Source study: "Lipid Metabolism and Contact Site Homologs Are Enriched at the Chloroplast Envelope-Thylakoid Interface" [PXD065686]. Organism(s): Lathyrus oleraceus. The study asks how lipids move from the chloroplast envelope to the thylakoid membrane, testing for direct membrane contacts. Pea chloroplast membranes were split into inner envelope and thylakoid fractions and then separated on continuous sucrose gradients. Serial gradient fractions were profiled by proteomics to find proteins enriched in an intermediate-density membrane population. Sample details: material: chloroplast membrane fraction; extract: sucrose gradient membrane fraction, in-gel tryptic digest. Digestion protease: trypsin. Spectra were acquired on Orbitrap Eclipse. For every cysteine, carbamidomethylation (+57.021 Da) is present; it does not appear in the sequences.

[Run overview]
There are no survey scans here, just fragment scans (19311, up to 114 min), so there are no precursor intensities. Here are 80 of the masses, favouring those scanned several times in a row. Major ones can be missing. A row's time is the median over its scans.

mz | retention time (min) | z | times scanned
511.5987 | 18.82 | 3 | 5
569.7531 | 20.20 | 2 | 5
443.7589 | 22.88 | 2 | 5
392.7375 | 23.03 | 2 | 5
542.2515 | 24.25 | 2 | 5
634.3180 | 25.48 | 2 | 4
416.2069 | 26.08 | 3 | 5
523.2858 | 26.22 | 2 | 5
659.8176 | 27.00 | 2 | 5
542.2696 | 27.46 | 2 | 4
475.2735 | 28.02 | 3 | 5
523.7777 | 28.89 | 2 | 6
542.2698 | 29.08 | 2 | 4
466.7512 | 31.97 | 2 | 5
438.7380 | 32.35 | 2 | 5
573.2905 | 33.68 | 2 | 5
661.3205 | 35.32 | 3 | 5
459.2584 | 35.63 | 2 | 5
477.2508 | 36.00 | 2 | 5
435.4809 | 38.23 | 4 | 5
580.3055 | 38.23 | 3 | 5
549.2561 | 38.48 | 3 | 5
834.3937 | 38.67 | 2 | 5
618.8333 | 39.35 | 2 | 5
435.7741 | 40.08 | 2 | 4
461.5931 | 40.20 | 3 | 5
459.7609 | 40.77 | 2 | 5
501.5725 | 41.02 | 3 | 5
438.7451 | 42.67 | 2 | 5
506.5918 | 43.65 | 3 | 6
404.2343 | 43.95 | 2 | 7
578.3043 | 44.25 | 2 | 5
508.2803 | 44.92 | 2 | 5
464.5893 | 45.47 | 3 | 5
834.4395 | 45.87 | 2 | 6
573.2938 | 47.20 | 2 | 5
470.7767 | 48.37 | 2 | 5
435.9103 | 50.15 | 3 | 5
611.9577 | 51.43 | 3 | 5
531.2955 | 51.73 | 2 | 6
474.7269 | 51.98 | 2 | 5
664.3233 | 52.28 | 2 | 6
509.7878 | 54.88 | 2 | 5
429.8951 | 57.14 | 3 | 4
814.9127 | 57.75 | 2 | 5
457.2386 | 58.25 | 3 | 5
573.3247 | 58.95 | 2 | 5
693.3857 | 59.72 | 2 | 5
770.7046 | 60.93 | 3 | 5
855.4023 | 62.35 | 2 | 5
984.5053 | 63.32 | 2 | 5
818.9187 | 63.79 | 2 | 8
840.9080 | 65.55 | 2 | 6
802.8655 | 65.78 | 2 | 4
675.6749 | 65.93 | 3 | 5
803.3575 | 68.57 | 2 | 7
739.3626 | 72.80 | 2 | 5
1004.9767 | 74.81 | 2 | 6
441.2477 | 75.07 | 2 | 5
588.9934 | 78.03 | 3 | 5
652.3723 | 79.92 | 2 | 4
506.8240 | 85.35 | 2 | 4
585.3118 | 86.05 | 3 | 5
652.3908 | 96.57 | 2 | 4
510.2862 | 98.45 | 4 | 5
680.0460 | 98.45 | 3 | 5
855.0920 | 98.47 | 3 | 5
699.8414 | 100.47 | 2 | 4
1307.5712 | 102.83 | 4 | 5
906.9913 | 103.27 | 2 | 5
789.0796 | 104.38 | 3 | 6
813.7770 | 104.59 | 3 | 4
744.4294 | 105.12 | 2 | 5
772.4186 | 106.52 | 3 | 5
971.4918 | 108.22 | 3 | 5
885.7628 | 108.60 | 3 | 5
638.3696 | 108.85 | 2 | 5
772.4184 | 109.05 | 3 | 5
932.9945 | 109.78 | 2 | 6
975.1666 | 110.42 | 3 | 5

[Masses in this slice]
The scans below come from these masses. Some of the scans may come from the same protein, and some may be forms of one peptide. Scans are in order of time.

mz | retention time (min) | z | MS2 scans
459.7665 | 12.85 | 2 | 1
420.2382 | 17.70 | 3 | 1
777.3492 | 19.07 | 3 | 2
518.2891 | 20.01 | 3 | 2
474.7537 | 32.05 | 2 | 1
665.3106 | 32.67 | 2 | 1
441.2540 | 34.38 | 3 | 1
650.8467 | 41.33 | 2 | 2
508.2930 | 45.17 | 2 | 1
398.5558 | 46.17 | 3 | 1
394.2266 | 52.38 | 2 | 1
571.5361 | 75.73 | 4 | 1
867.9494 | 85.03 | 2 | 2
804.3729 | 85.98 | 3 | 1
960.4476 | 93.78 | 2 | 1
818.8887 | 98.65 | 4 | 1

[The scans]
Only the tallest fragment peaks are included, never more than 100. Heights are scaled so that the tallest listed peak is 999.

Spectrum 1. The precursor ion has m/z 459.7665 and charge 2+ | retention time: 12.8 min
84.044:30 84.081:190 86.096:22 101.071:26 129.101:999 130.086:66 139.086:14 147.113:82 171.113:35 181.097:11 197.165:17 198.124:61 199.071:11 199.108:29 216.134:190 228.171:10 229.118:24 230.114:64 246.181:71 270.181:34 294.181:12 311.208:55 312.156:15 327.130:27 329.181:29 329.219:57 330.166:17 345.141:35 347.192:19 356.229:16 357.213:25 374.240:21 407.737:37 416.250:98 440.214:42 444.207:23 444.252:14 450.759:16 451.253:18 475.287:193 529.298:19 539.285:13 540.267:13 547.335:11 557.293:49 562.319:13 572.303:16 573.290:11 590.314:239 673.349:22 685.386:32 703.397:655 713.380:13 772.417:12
Peaks accounted for:
ion	m/z
y1	147.113
y2	246.181
y3	374.240
y4	475.287
y5	590.314
y6	703.397
y7²⁺	416.250
b2	216.134
b3	329.219
b6	673.349
b7	772.417
y1-H2O	129.101
y1-NH3	130.086
y2-H2O	228.171
y3-H2O	356.229
y3-NH3	357.213
y5-H2O	572.303
y5-NH3	573.290
y6-H2O	685.386
y7-NH3²⁺	407.737
b2-H2O	198.124
b2-NH3	199.108
b3-H2O	311.208
precursor-H2O²⁺	450.759
precursor-NH3²⁺	451.253
internal LD	229.118
internal TQ	230.114
internal LDT-H2O	312.156
internal DTQ-H2O	327.130
internal TQV	329.181
internal LDT	330.166
internal DTQ	345.141
internal DTQV	444.207
Q-NH3 immonium	84.044
K-NH3 immonium	84.081
L/I immonium	86.096
Q immonium	101.071
Top candidate: SKLDTQVK
Conf.: 0.99
Next best: none in contention
Source protein: Uncharacterized protein (KIW84_014266, A0A9D5BMM8)

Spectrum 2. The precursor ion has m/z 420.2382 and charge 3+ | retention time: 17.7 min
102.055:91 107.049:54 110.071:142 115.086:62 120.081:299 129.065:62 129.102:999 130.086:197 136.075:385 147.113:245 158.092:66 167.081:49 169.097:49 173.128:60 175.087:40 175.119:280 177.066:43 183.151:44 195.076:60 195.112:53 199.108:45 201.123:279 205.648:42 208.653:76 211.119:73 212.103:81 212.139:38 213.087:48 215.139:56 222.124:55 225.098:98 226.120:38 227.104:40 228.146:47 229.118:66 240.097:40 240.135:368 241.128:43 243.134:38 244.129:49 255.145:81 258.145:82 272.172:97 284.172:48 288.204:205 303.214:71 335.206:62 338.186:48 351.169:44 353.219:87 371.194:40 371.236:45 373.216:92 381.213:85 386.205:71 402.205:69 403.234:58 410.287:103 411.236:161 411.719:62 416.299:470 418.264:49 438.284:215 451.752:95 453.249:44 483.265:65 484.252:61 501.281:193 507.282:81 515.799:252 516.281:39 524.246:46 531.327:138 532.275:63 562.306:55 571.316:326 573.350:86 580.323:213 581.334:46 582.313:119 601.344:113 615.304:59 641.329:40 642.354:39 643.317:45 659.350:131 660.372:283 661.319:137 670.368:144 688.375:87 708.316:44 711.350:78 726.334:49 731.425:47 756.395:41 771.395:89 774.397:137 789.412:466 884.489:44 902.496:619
Peaks accounted for:
ion	m/z
y1	147.113
y2	303.214
y3	416.299
y3²⁺	208.653
y4	531.327
y5	660.372
y6	789.412
y7	902.496
y7²⁺	451.752
y8²⁺	515.799
y9²⁺	580.323
b2	229.118
y1-H2O	129.102
y1-NH3	130.086
y5-H2O	642.354
y6-H2O	771.395
y6-H2O²⁺	386.205
y7-H2O	884.489
y8-NH3²⁺	507.282
y9-H2O²⁺	571.316
b5-H2O	581.334
b5-NH3	582.313
b6-NH3	711.350
a2	201.123
E immonium	102.055
Top candidate: VEKLEEDLRK
Conf.: 0.99
Next best: none in contention
Source protein: Transmembrane protein (KIW84_052728, A0A9D4WSI8)
Probably mixed in: ARPIYSAQTPR/3 at m/z 420.57, with y1 175.119, b2 228.146, y2 272.172, b4 438.284, y4 501.281, b5 601.344, y6 659.350, b6 688.375

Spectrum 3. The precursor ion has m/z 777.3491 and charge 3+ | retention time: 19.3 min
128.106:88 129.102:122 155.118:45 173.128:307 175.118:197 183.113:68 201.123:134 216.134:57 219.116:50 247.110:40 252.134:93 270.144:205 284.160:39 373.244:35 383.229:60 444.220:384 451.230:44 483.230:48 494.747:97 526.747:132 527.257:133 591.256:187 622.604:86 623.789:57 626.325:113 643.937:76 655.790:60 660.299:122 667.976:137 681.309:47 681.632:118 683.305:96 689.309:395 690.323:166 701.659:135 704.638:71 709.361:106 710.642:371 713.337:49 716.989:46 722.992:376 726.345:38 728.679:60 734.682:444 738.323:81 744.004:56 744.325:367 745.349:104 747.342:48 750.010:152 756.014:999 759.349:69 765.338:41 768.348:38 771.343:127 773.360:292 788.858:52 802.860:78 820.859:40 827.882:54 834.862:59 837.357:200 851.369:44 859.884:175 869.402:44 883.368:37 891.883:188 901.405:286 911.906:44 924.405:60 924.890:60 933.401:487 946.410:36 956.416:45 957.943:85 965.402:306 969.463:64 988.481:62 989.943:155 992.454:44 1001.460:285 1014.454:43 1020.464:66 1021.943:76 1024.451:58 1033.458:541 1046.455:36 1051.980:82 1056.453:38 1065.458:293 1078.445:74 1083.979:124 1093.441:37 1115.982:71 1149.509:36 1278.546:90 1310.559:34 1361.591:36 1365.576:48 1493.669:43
Peaks accounted for:
ion	m/z
y1	175.118
y4	444.220
y7	837.357
y8²⁺	483.230
y9²⁺	526.747
y11	1310.559
y11²⁺	655.790
y14²⁺	834.862
y15²⁺	891.883
y16²⁺	965.402
y17²⁺	1021.943
y17³⁺	681.632
y18²⁺	1065.458
y18³⁺	710.642
y19²⁺	1115.982
y19³⁺	744.325
b2	201.123
b9	1020.464
b10	1149.509
b11	1278.546
b12	1365.576
b13	1493.669
b13²⁺	747.342
y13-H2O²⁺	768.348
y15-NH3²⁺	883.368
y16-CH4SO²⁺	933.401
y17-CH4SO²⁺	989.943
y18-CH4SO²⁺	1033.458
y18-H2O²⁺	1056.453
y19-CH4SO²⁺	1083.979
b2-H2O	183.113
b3-H2O	270.144
b4-H2O	383.229
a2	173.128
precursor-CH4SO³⁺	756.014
precursor-H2O³⁺	771.343
Top candidate: VTSIM[+15.9949]NDKDEESKMVM[+31.9898]PGDR
Conf.: 0.50
Next best: VTSIM[+15.9949]NDKDEESKM[+31.9898]VMPGDR 0.40
Too few site-determining ions to place the modification firmly.
Source protein: Elongation factor Tu, chloroplastic (tufA, O24310)

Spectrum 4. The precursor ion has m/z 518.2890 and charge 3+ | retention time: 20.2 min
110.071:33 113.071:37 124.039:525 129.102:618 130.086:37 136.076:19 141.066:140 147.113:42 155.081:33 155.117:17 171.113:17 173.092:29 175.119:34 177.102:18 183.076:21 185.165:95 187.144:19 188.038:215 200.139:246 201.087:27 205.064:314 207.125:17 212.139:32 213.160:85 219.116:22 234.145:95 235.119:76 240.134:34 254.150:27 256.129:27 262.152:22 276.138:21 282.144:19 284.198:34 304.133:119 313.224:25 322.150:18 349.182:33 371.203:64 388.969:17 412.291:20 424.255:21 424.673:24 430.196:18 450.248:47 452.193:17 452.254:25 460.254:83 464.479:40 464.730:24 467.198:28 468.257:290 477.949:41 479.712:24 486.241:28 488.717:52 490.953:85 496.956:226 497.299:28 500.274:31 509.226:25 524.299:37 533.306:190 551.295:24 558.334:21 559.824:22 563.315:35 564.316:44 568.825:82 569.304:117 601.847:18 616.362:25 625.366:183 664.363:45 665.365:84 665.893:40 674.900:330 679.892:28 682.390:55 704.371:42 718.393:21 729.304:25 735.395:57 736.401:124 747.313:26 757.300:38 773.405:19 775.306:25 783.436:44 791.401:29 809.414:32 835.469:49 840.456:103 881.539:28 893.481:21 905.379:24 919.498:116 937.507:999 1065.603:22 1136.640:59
Peaks accounted for:
ion	m/z
y1	147.113
y2	234.145
y3	371.203
y4	468.257
y5	569.304
y6	682.390
y7	783.436
y8	840.456
y9	937.507
y10	1065.603
y10²⁺	533.306
y11	1136.640
y11²⁺	568.825
y12²⁺	625.366
y13²⁺	674.900
b2	205.064
b3	304.133
y1-H2O	129.102
y1-NH3	130.086
y3-H2O²⁺	177.102
y4-H2O	450.248
y5-H2O	551.295
y6-NH3	665.365
y9-H2O	919.498
y9-H2O²⁺	460.254
y10-H2O²⁺	524.299
y11-H2O²⁺	559.824
y12-H2O²⁺	616.362
y13-H2O²⁺	665.893
b2-CH4SO	141.066
b3-CH4SO	240.134
b5-CH4SO	424.255
a3	276.138
precursor-CH4SO³⁺	496.956
internal PG	155.081
internal VL-CO	185.165
internal AK	200.139
internal PH-CO	207.125
internal VL	213.160
internal PH	235.119
internal PGT	256.129
internal VLA	284.198
internal LAK	313.224
internal PHS	322.150
internal VLAK	412.291
H immonium	110.071
Top candidate: GM[+15.9949]VLAKPGTITPHSK
Conf.: 0.99
Next best: none in contention
Source protein: Elongation factor Tu, chloroplastic (tufA, O24310)

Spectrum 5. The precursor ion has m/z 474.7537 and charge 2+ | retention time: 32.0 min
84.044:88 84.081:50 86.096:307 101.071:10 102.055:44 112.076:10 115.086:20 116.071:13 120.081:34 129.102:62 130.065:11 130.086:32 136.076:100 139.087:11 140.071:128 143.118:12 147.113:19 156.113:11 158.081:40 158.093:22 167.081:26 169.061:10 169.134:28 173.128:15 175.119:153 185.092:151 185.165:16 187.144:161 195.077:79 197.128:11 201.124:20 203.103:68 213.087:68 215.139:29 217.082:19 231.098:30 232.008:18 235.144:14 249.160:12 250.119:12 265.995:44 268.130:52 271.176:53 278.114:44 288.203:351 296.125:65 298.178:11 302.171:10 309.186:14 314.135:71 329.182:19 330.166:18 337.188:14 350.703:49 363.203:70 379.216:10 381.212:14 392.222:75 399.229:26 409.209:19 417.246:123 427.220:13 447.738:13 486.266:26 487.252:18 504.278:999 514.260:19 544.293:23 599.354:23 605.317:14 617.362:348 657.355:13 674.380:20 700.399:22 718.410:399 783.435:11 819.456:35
Peaks accounted for:
ion	m/z
y1	175.119
y2	288.203
y3	417.246
y4	504.278
y5	617.362
y5²⁺	309.186
y6	718.410
y7	819.456
b2	231.098
y1-NH3	158.093
y2-NH3	271.176
y4-H2O	486.266
y4-NH3	487.252
y5-H2O	599.354
y6-H2O	700.399
y6-H2O²⁺	350.703
b2-H2O	213.087
b3-H2O	314.135
b4-H2O	427.220
a1	102.055
a2	203.103
internal LS-CO	173.128
internal TL-CO	187.144
internal TL-H2O	197.128
internal LS	201.124
internal TL	215.139
internal SE	217.082
internal TLS	302.171
internal LSE	330.166
E-H2O immonium	84.044
L/I immonium	86.096
Top candidate: ETTLSELR
Conf.: 0.99
Next best: none in contention
Source protein: Divinyl chlorophyllide a 8-vinyl-reductase, chloroplastic (KIW84_015046, A0A9D5H074)

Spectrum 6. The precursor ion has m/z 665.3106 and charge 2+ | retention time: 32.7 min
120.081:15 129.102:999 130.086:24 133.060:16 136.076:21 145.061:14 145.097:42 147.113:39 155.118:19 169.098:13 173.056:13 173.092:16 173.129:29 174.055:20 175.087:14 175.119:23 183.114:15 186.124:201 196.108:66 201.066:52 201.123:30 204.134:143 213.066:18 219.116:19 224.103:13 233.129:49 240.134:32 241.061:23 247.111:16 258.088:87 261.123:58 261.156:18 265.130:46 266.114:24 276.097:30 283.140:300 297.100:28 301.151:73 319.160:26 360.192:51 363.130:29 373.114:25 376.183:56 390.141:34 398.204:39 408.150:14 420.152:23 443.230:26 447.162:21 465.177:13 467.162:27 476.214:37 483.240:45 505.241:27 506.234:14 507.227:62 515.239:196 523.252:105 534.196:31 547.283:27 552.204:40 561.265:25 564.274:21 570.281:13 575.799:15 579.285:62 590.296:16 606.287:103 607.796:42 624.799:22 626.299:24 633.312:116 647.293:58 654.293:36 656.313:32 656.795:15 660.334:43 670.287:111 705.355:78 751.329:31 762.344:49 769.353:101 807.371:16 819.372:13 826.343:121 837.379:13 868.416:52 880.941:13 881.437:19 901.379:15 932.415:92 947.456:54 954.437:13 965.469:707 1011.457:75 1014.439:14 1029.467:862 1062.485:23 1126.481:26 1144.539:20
Peaks accounted for:
ion	m/z
y1	147.113
y2	204.134
y3	319.160
y4	376.183
y5	523.252
y6	670.287
y7	769.353
y8	932.415
y9	1029.467
y9²⁺	515.239
y10²⁺	579.285
y11²⁺	607.796
b2	173.056
b3	301.151
b4	398.204
b5	561.265
b6	660.334
b7	807.371
b8	954.437
b9	1011.457
b9²⁺	506.234
b10	1126.481
y1-H2O	129.102
y1-NH3	130.086
y2-H2O	186.124
y5-H2O	505.241
y6-CH4SO	606.287
y7-CH4SO	705.355
y8-CH4SO	868.416
y9-CH4SO	965.469
y9-CH4SO²⁺	483.240
y10-CH4SO²⁺	547.283
y10-H2O²⁺	570.281
y11-CH4SO²⁺	575.799
b3-H2O	283.140
b9-CH4SO	947.456
b10-CH4SO	1062.485
a2	145.061
precursor-CH4SO²⁺	633.312
precursor-H2O²⁺	656.313
precursor-NH3²⁺	656.795
internal PYV	360.192
internal M[+15.9949]FGD	467.162
internal PYVM[+15.9949]	507.227
internal PYVM[+15.9949]F	654.293
F immonium	120.081
Y immonium	136.076
Top candidate: DGKPYVM[+15.9949]FGDGK
Conf.: 0.99
Next best: none in contention
Source protein: Divinyl chlorophyllide a 8-vinyl-reductase, chloroplastic (KIW84_015046, A0A9D5H074)

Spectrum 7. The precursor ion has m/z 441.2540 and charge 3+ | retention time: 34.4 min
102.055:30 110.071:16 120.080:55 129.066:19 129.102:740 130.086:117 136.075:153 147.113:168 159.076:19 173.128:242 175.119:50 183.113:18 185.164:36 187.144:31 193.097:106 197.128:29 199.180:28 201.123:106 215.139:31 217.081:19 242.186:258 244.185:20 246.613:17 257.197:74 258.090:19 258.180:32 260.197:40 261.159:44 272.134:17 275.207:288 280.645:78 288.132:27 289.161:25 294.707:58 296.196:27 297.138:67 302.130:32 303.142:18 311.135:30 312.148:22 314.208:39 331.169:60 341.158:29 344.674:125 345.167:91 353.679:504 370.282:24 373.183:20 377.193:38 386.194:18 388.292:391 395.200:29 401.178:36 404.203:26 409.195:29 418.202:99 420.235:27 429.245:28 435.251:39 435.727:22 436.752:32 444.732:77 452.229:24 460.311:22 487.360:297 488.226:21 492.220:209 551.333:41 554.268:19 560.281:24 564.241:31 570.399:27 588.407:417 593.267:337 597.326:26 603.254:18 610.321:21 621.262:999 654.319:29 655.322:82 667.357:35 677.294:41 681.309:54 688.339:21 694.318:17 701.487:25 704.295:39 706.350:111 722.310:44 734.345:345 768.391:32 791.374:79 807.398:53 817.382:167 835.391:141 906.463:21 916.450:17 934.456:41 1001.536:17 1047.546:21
Peaks accounted for:
ion	m/z
y1	147.113
y2	275.207
y3	388.292
y4	487.360
y4²⁺	244.185
y5	588.407
y5²⁺	294.707
y6	701.487
y9²⁺	551.333
b3	377.193
b4	492.220
b4²⁺	246.613
b5	621.262
b5²⁺	311.135
b6	734.345
b7	835.391
b7²⁺	418.202
b8	934.456
b9	1047.546
y1-H2O	129.102
y1-NH3	130.086
y2-H2O	257.197
y2-NH3	258.180
y3-H2O	370.282
y5-H2O	570.399
b5-H2O	603.254
b5-H2O²⁺	302.130
b7-H2O	817.382
b7-H2O²⁺	409.195
b8-H2O	916.450
a2	193.097
a5	593.267
a6	706.350
a7	807.398
a8	906.463
precursor-H2O³⁺	435.251
internal TV-CO	173.128
internal TV-H2O	183.113
internal LT-CO	187.144
internal LT-H2O	197.128
internal TV	201.123
internal LT	215.139
internal LK	242.186
internal RD	272.134
internal LTV-H2O	296.196
internal LTV	314.208
internal RDE	401.178
internal YRDE	564.241
E immonium	102.055
Y immonium	136.075
Top candidate: GYRDELTVLKK
Conf.: 0.99
Next best: none in contention
Source protein: Uncharacterized protein (KIW84_014266, A0A9D5BMM8)

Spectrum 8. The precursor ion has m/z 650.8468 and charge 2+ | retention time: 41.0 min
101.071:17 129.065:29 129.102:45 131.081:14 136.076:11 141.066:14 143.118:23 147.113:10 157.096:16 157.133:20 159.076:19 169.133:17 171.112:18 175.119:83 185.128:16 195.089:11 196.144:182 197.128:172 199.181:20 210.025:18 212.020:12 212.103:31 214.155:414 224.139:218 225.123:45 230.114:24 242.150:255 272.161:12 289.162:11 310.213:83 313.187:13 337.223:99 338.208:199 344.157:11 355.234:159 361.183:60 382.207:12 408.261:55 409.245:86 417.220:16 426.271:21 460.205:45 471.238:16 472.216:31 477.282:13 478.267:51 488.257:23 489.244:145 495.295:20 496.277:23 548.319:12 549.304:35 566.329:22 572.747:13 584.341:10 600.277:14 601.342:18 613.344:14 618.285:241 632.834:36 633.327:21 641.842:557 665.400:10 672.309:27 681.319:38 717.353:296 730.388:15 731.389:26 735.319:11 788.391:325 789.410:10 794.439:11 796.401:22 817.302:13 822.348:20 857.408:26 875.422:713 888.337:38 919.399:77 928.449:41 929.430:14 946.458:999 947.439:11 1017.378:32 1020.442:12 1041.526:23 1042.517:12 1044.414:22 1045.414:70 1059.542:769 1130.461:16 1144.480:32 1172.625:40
Peaks accounted for:
ion	m/z
y1	175.119
y3	361.183
y4	489.244
y5	618.285
y6	717.353
y7	788.391
y8	875.422
y9	946.458
y10	1059.542
y11	1172.625
b2	242.150
b3	355.234
b4	426.271
b6	584.341
y3-NH3	344.157
y4-NH3	472.216
y5-H2O	600.277
y8-H2O	857.408
y9-H2O	928.449
y9-NH3	929.430
y10-H2O	1041.526
y10-NH3	1042.517
b2-H2O	224.139
b2-NH3	225.123
b3-H2O	337.223
b3-NH3	338.208
b4-H2O	408.261
b4-NH3	409.245
b5-H2O	495.295
b5-NH3	496.277
b6-H2O	566.329
b7-H2O	665.400
b8-H2O	794.439
a1	101.071
a2	214.155
precursor-H2O²⁺	641.842
internal AS-CO	131.081
internal AS-H2O	141.066
internal AV-CO	143.118
internal IA-CO	157.133
internal AS	159.076
internal AV	171.112
internal IA	185.128
internal ASA-H2O	212.103
internal ASA	230.114
internal IAS	272.161
Top candidate: QLIASAVEQGER
Conf.: 0.99
Next best: none in contention
Source protein: DNA-binding protein SMUBP-2 (KIW84_063217, A0A9D4W8C7)

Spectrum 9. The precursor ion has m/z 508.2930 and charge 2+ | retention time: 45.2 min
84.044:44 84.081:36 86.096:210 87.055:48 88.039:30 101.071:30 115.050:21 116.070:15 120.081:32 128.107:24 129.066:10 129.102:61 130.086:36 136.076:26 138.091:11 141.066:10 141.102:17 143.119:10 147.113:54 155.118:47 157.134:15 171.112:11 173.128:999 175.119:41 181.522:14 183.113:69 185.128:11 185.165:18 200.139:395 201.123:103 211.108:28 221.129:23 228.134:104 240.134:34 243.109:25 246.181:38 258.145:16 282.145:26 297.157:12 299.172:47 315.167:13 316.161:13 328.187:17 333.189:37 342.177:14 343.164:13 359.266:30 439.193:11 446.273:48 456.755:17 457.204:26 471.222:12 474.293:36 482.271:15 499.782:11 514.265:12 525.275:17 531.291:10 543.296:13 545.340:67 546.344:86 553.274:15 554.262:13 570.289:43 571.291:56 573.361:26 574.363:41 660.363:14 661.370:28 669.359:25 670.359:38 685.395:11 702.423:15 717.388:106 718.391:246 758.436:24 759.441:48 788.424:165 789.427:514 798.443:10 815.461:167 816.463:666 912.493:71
Peaks accounted for:
ion	m/z
y1	147.113
y2	246.181
y3	359.266
y4	474.293
y5	573.361
y7	758.436
y8	815.461
b2	201.123
b3	258.145
b4	315.167
y1-H2O	129.102
y1-NH3	130.086
y8-NH3	798.443
b2-H2O	183.113
b3-H2O	240.134
b4-H2O	297.157
a2	173.128
precursor-NH3²⁺	499.782
internal GGQ	243.109
internal VDL	328.187
internal GGQV	342.177
internal QVD	343.164
Q-NH3 immonium	84.044
K-NH3 immonium	84.081
L/I immonium	86.096
D immonium	88.039
Q immonium	101.071
Top candidate: SLGGQVDLVK
Conf.: 0.99
Next best: none in contention
Source protein: Divinyl chlorophyllide a 8-vinyl-reductase, chloroplastic (KIW84_015046, A0A9D5H074)
Probably mixed in: NLAGDVIGTR/2 at m/z 508.28, with y1 175.119, b2 228.134, b3 299.172, y3 333.189, y4 446.273, b5 471.222, y5 545.340, b6 570.289, y6 660.363, y7 717.388, y8 788.424

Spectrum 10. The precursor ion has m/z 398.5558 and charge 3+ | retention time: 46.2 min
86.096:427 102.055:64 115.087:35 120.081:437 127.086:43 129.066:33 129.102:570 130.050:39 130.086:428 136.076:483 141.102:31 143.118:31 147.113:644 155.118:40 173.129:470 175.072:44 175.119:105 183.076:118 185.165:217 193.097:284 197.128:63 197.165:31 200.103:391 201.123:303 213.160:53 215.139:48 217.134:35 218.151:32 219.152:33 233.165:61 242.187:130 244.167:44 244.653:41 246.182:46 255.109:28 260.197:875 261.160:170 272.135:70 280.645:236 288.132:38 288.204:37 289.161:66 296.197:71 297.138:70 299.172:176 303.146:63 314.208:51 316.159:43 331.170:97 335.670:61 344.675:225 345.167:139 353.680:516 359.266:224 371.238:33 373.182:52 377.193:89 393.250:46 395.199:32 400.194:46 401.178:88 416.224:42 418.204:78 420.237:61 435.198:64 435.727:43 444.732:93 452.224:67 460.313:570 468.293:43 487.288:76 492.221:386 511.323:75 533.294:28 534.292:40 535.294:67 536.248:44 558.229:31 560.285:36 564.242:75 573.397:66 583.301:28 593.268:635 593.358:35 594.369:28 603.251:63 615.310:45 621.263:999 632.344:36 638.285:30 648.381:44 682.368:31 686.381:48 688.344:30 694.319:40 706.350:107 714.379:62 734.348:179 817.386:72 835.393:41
Relative to scan 7, the neutral mass is about 128.09 Da lighter. Shared peaks include that scan's b3, b4, b5, b6, b7, b7²⁺ and y1. Shifted by that mass, divided by the ion's charge: that scan's y3 to 260.197 (y2 here), y4 to 359.266 (y3 here), y5 to 460.313 (y4 here), y6 to 573.397 (y5 here), y9²⁺ to 487.288 (y8²⁺ here).
Peaks accounted for:
ion	m/z
y1	147.113
y2	260.197
y3	359.266
y4	460.313
y5	573.397
y8²⁺	487.288
b3	377.193
b4	492.221
b5	621.263
b6	734.348
b7	835.393
b7²⁺	418.204
y1-H2O	129.102
y1-NH3	130.086
y2-H2O	242.187
b5-H2O	603.251
b7-H2O	817.386
a2	193.097
a5	593.268
a6	706.350
internal TV-CO	173.129
internal VL-CO	185.165
internal LT-H2O	197.128
internal TV	201.123
internal VL	213.160
internal LT	215.139
internal RD	272.135
internal LTV-H2O	296.197
internal LTV	314.208
internal RDE	401.178
internal YRD	435.198
internal YRDE	564.242
L/I immonium	86.096
E immonium	102.055
Y immonium	136.076
Top candidate: GYRDELTVLK
Conf.: 0.99
Next best: none in contention
Source protein: Uncharacterized protein (KIW84_014266, A0A9D5BMM8)

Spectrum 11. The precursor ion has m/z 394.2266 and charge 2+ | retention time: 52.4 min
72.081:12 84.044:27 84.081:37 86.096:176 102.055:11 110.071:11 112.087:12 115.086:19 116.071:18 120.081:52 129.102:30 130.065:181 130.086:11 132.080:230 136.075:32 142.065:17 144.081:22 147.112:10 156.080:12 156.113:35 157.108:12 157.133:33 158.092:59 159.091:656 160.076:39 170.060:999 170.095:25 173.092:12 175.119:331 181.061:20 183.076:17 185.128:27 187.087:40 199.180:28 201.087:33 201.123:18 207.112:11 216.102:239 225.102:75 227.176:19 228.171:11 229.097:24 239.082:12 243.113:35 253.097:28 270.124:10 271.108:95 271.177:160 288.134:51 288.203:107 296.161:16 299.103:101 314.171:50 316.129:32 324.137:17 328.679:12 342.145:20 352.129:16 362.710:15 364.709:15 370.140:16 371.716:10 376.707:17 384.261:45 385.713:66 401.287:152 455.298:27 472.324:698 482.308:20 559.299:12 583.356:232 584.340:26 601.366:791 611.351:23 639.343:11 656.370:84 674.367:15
Peaks accounted for: no ion series assigned
Top candidate: unidentified

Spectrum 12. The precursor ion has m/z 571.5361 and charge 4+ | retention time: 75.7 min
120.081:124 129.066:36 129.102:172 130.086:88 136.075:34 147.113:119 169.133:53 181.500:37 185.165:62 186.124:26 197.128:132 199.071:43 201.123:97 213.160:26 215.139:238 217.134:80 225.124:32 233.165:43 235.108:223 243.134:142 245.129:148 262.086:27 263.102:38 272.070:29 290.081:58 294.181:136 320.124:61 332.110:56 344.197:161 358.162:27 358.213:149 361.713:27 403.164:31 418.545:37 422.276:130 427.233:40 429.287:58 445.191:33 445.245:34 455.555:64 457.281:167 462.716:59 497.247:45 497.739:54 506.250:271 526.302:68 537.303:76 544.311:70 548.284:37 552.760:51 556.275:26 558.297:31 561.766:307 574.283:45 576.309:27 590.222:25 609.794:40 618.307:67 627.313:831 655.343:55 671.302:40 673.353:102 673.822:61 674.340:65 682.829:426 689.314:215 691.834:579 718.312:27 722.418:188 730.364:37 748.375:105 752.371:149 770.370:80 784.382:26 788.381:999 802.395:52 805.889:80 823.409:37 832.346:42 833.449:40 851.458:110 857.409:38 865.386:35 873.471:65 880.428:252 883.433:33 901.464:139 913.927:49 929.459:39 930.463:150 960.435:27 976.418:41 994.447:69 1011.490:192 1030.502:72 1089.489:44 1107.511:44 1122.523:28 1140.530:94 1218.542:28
Peaks accounted for:
ion	m/z
y1	147.113
y2	294.181
y3	422.276
y4	537.303
y6	722.418
y6²⁺	361.713
y7	851.458
y8	1011.490
y8²⁺	506.250
y9	1140.530
y10²⁺	627.313
y10³⁺	418.545
y11²⁺	691.834
y12²⁺	748.375
y13²⁺	805.889
y15²⁺	913.927
b2	197.128
b3	344.197
b4	457.281
b5	544.311
b6	673.353
b7	788.381
b8	901.464
b9	1030.502
y1-H2O	129.102
y1-NH3	130.086
y7-H2O	833.449
y8-H2O²⁺	497.247
y8-NH3²⁺	497.739
y9-H2O	1122.523
y9-H2O²⁺	561.766
y10-H2O²⁺	618.307
y11-H2O²⁺	682.829
b5-H2O	526.302
b6-H2O	655.343
b7-H2O	770.370
a2	169.133
a4	429.287
a8	873.471
internal GK	186.124
internal IS	201.123
internal LE-CO	215.139
internal PF-CO	217.134
internal LE-H2O	225.124
internal LE	243.134
internal PF	245.129
internal EC-CO	262.086
internal EC-H2O	272.070
internal EC	290.081
internal SED	332.110
internal EDL	358.162
internal PFI	358.213
internal LEC	403.164
internal ISED	445.191
internal PFIS	445.245
internal PFISE	574.283
internal PFISED	689.314
F immonium	120.081
Top candidate: VPFISEDLELECEGKDKFK
Conf.: 0.90
Next best: PVFISEDLELECEGKDKFK 0.05
The peaks leave doubt about the order of one residue pair.
Source protein: Photosystem I reaction center subunit N, chloroplastic (KIW84_052037, A0A9D4WLL5)

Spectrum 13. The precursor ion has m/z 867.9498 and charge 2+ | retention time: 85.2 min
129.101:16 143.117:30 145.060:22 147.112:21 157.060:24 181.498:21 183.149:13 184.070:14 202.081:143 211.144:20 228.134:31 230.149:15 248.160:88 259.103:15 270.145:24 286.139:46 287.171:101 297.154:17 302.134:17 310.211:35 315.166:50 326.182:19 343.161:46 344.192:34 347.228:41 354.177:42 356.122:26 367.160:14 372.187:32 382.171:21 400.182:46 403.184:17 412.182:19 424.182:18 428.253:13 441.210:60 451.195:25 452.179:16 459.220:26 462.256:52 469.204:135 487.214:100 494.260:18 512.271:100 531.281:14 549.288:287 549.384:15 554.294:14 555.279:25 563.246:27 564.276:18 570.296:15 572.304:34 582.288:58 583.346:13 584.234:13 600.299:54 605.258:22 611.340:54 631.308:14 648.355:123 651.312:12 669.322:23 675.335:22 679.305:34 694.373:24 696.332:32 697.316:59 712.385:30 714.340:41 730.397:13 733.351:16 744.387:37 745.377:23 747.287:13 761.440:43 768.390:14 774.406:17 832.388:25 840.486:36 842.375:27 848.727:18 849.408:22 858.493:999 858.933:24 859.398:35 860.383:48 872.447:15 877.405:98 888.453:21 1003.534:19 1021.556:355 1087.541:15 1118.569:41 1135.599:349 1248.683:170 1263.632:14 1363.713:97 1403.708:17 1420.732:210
Peaks accounted for:
ion	m/z
y1	147.112
y2	248.160
y3	347.228
y4	462.256
y5	549.288
y6	648.355
y7	761.440
y8	858.493
y9	1021.556
y10	1135.599
y11	1248.683
y12	1363.713
y13	1420.732
b2	145.060
b3	202.081
b4	315.166
b5	372.187
b6	487.214
b7	600.299
b8	714.340
b9	877.405
b11	1087.541
y1-H2O	129.101
y2-H2O	230.149
y5-H2O	531.281
y8-H2O	840.486
y10-NH3	1118.569
y13-NH3	1403.708
b3-H2O	184.070
b4-H2O	297.154
b5-H2O	354.177
b6-H2O	469.204
b7-H2O	582.288
b8-H2O	696.332
b8-NH3	697.316
b9-H2O	859.398
b9-NH3	860.383
a4	287.171
a5	344.192
a6	459.220
a7	572.304
a9	849.408
internal PL-CO	183.149
internal PL	211.144
internal LN	228.134
internal LGD	286.139
internal VSD	302.134
internal PLV	310.211
internal DLN	343.161
internal GDLN	400.182
internal SDVT	403.184
internal PLVSD	512.271
internal PLVSDV	611.340
Top candidate: SGGLGDLNYPLVSDVTK
Conf.: 0.99
Next best: none in contention
Source protein: thioredoxin-dependent peroxiredoxin (KIW84_031243, A0A9D4XUG1)

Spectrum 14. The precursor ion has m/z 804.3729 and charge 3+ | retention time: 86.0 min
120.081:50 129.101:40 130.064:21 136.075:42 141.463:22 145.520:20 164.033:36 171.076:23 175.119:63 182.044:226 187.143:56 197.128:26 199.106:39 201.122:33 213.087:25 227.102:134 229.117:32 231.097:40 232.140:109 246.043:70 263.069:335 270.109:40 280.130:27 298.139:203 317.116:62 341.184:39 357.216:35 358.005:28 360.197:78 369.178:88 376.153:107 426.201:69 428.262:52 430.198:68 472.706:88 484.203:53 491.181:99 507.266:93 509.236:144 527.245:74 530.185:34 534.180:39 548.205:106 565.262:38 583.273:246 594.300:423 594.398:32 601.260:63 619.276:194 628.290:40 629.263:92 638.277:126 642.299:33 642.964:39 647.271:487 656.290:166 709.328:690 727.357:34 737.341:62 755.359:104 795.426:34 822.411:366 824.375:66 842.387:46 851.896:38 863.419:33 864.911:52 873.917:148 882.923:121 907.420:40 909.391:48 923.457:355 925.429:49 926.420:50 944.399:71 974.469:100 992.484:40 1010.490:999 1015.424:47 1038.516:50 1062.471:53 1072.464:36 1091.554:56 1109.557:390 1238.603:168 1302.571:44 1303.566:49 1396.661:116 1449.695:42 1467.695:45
Peaks accounted for:
ion	m/z
y1	175.119
y2	232.140
y3	360.197
y4	507.266
y5	594.300
y6	709.328
y7	822.411
y8	923.457
y9	1010.490
y10	1109.557
y11	1238.603
y13	1396.661
y14	1467.695
y17²⁺	882.923
b2	263.069
b3	376.153
b4	491.181
b5	548.205
b6	647.271
b9	944.399
b11	1072.464
y9-H2O	992.484
y10-H2O	1091.554
y14-H2O	1449.695
y17-H2O²⁺	873.917
b5-CH4SO	484.203
b5-H2O	530.185
b6-CH4SO	583.273
b6-H2O	629.263
a6	619.276
internal VP	197.128
internal PE-CO	199.106
internal LD-CO	201.122
internal TE-H2O	213.087
internal PE	227.102
internal LD	229.117
internal TE	231.097
internal PEA-H2O	280.130
internal PEA	298.139
internal DGVP	369.178
internal PEAAG	426.201
internal PEAAGT	527.245
F immonium	120.081
Top candidate: DM[+15.9949]LDGVPEAAGTEVSTIDSFQGR
Conf.: 0.99
Next best: none in contention
Source protein: DNA-binding protein SMUBP-2 (KIW84_063217, A0A9D4W8C7)

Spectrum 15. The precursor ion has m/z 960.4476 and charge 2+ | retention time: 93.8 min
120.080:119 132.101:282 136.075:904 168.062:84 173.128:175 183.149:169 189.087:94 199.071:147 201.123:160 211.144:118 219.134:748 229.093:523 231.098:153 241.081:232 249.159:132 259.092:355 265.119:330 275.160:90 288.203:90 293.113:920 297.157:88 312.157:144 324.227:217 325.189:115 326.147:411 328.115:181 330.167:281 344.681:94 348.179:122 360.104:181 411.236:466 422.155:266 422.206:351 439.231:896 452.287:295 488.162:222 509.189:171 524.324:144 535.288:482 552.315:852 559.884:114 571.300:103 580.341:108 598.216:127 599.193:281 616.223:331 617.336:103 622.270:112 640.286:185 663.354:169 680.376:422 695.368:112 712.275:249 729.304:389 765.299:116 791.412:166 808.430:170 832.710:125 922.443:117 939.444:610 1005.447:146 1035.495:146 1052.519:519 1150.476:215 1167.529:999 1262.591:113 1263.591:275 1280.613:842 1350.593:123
Peaks accounted for:
ion	m/z
y1	132.101
y2	219.134
y3	348.179
y5	640.286
b2	229.093
b3	326.147
b4	439.231
b5	552.315
b6	680.376
b7	808.430
b9	1052.519
b10	1167.529
b11	1280.613
y2-H2O	201.123
y3-H2O	330.167
y5-H2O	622.270
y11-H2O	1350.593
b4-NH3	422.206
b5-NH3	535.288
b6-NH3	663.354
b7-NH3	791.412
b11-H2O	1262.591
b11-NH3	1263.591
a4	411.236
a5	524.324
internal PL-CO	183.149
internal PL	211.144
internal EE-CO	231.098
internal EE-H2O	241.081
internal EE	259.092
internal YE-CO	265.119
internal YE	293.113
internal PLL	324.227
internal NPL	325.189
internal DED	360.104
internal YEE	422.155
internal PLLQ	452.287
internal QDED	488.162
internal YEES	509.189
Y immonium	136.075
Top candidate: NNPLLQQDEDIYEESL
Conf.: 0.99
Next best: none in contention
Source protein: DNA repair protein recA homolog 1, chloroplastic (KIW84_044152, A0A9D5AQ07)

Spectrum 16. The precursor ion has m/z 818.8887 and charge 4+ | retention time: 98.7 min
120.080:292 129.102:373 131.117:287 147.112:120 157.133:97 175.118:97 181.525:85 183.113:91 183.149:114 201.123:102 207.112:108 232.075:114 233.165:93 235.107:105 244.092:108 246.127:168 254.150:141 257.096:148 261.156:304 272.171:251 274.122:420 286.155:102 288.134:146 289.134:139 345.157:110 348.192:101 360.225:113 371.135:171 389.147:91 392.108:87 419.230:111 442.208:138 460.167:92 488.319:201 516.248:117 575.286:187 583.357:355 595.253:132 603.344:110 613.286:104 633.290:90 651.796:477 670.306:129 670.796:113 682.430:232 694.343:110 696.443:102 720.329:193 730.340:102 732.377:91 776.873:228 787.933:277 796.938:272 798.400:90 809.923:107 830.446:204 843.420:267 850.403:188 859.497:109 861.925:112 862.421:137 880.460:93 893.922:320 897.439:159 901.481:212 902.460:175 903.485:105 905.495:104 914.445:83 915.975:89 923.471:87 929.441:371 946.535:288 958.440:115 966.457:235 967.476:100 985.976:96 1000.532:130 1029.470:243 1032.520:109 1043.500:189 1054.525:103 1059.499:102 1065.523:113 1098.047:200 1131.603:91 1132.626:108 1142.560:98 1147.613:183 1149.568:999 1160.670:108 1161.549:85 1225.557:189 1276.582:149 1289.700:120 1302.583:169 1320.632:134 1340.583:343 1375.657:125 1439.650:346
Peaks accounted for:
ion	m/z
y1	147.112
y2	261.156
y3	360.225
y4	488.319
y5	603.344
y8	966.457
y9	1065.523
y10	1225.557
y10²⁺	613.286
y11	1340.583
y11²⁺	670.796
y12	1439.650
y12²⁺	720.329
y13²⁺	776.873
y14²⁺	850.403
y15²⁺	893.922
y16²⁺	929.441
y17²⁺	985.976
y18²⁺	1043.500
y23²⁺	1320.632
b2	274.122
b3	345.157
b5	633.290
b6	730.340
b7	843.420
b9	1059.499
b11	1302.583
b11²⁺	651.796
y1-H2O	129.102
y8-CH4SO	902.460
y11-CH4SO	1276.582
y12-CH4SO	1375.657
y15-CH4SO²⁺	861.925
y16-CH4SO²⁺	897.439
a2	246.127
internal SFI	348.192
internal CAC	392.108
internal LASF	419.230
internal SEQD	460.167
internal PISEQD	670.306
F immonium	120.080
y15-CH4SO²⁺ iso1	862.421
Top candidate: LCACKPISEQDLASFIVDCVM[+15.9949]SEDKVNK
Conf.: 0.99
Next best: none in contention
Source protein: Divinyl chlorophyllide a 8-vinyl-reductase, chloroplastic (KIW84_015046, A0A9D5H074)

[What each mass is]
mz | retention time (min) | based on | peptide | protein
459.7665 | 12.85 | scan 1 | SKLDTQVK | Uncharacterized protein (A0A9D5BMM8)
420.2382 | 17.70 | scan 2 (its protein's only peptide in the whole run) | VEKLEEDLRK | Transmembrane protein (A0A9D4WSI8) (rests on one peptide)
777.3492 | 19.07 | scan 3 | VTSIM[+15.9949]NDKDEESKMVM[+31.9898]PGDR (site uncertain) | tufA
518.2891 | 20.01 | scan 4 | GM[+15.9949]VLAKPGTITPHSK | tufA
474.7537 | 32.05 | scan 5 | ETTLSELR | Divinyl chlorophyllide a 8-vinyl-reductase, chloroplastic (A0A9D5H074)
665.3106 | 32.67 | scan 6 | DGKPYVM[+15.9949]FGDGK | Divinyl chlorophyllide a 8-vinyl-reductase, chloroplastic (A0A9D5H074)
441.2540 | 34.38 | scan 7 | GYRDELTVLKK | Uncharacterized protein (A0A9D5BMM8)
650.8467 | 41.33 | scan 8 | QLIASAVEQGER | DNA-binding protein SMUBP-2 (A0A9D4W8C7)
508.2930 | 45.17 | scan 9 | SLGGQVDLVK | Divinyl chlorophyllide a 8-vinyl-reductase, chloroplastic (A0A9D5H074)
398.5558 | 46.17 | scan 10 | GYRDELTVLK | Uncharacterized protein (A0A9D5BMM8)
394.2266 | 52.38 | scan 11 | unlabelled | -
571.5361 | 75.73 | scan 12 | VPFISEDLELECEGKDKFK | Photosystem I reaction center subunit N, chloroplastic (A0A9D4WLL5)
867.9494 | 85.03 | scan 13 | SGGLGDLNYPLVSDVTK | thioredoxin-dependent peroxiredoxin (A0A9D4XUG1)
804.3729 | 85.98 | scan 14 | DM[+15.9949]LDGVPEAAGTEVSTIDSFQGR | DNA-binding protein SMUBP-2 (A0A9D4W8C7)
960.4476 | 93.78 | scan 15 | NNPLLQQDEDIYEESL | DNA repair protein recA homolog 1, chloroplastic (A0A9D5AQ07)
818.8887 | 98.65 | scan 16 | LCACKPISEQDLASFIVDCVM[+15.9949]SEDKVNK | Divinyl chlorophyllide a 8-vinyl-reductase, chloroplastic (A0A9D5H074)

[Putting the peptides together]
- Scans 1, 7 and 10: 3 peptides of Uncharacterized protein (KIW84_014266, A0A9D5BMM8). These scans cover residues 82-100 of its 175 residues.
- Scans 3 and 4: 2 peptides of Elongation factor Tu, chloroplastic (tufA, O24310). These scans cover residues 379-393 and 431-450 of its 488 residues.
- Scans 5, 6, 9 and 16: 4 peptides of Divinyl chlorophyllide a 8-vinyl-reductase, chloroplastic (KIW84_015046, A0A9D5H074). These scans cover residues 176-183 and 298-347 of its 477 residues.
- Scans 8 and 14: 2 peptides of DNA-binding protein SMUBP-2 (KIW84_063217, A0A9D4W8C7). These scans cover residues 517-528 and 845-867 of its 956 residues.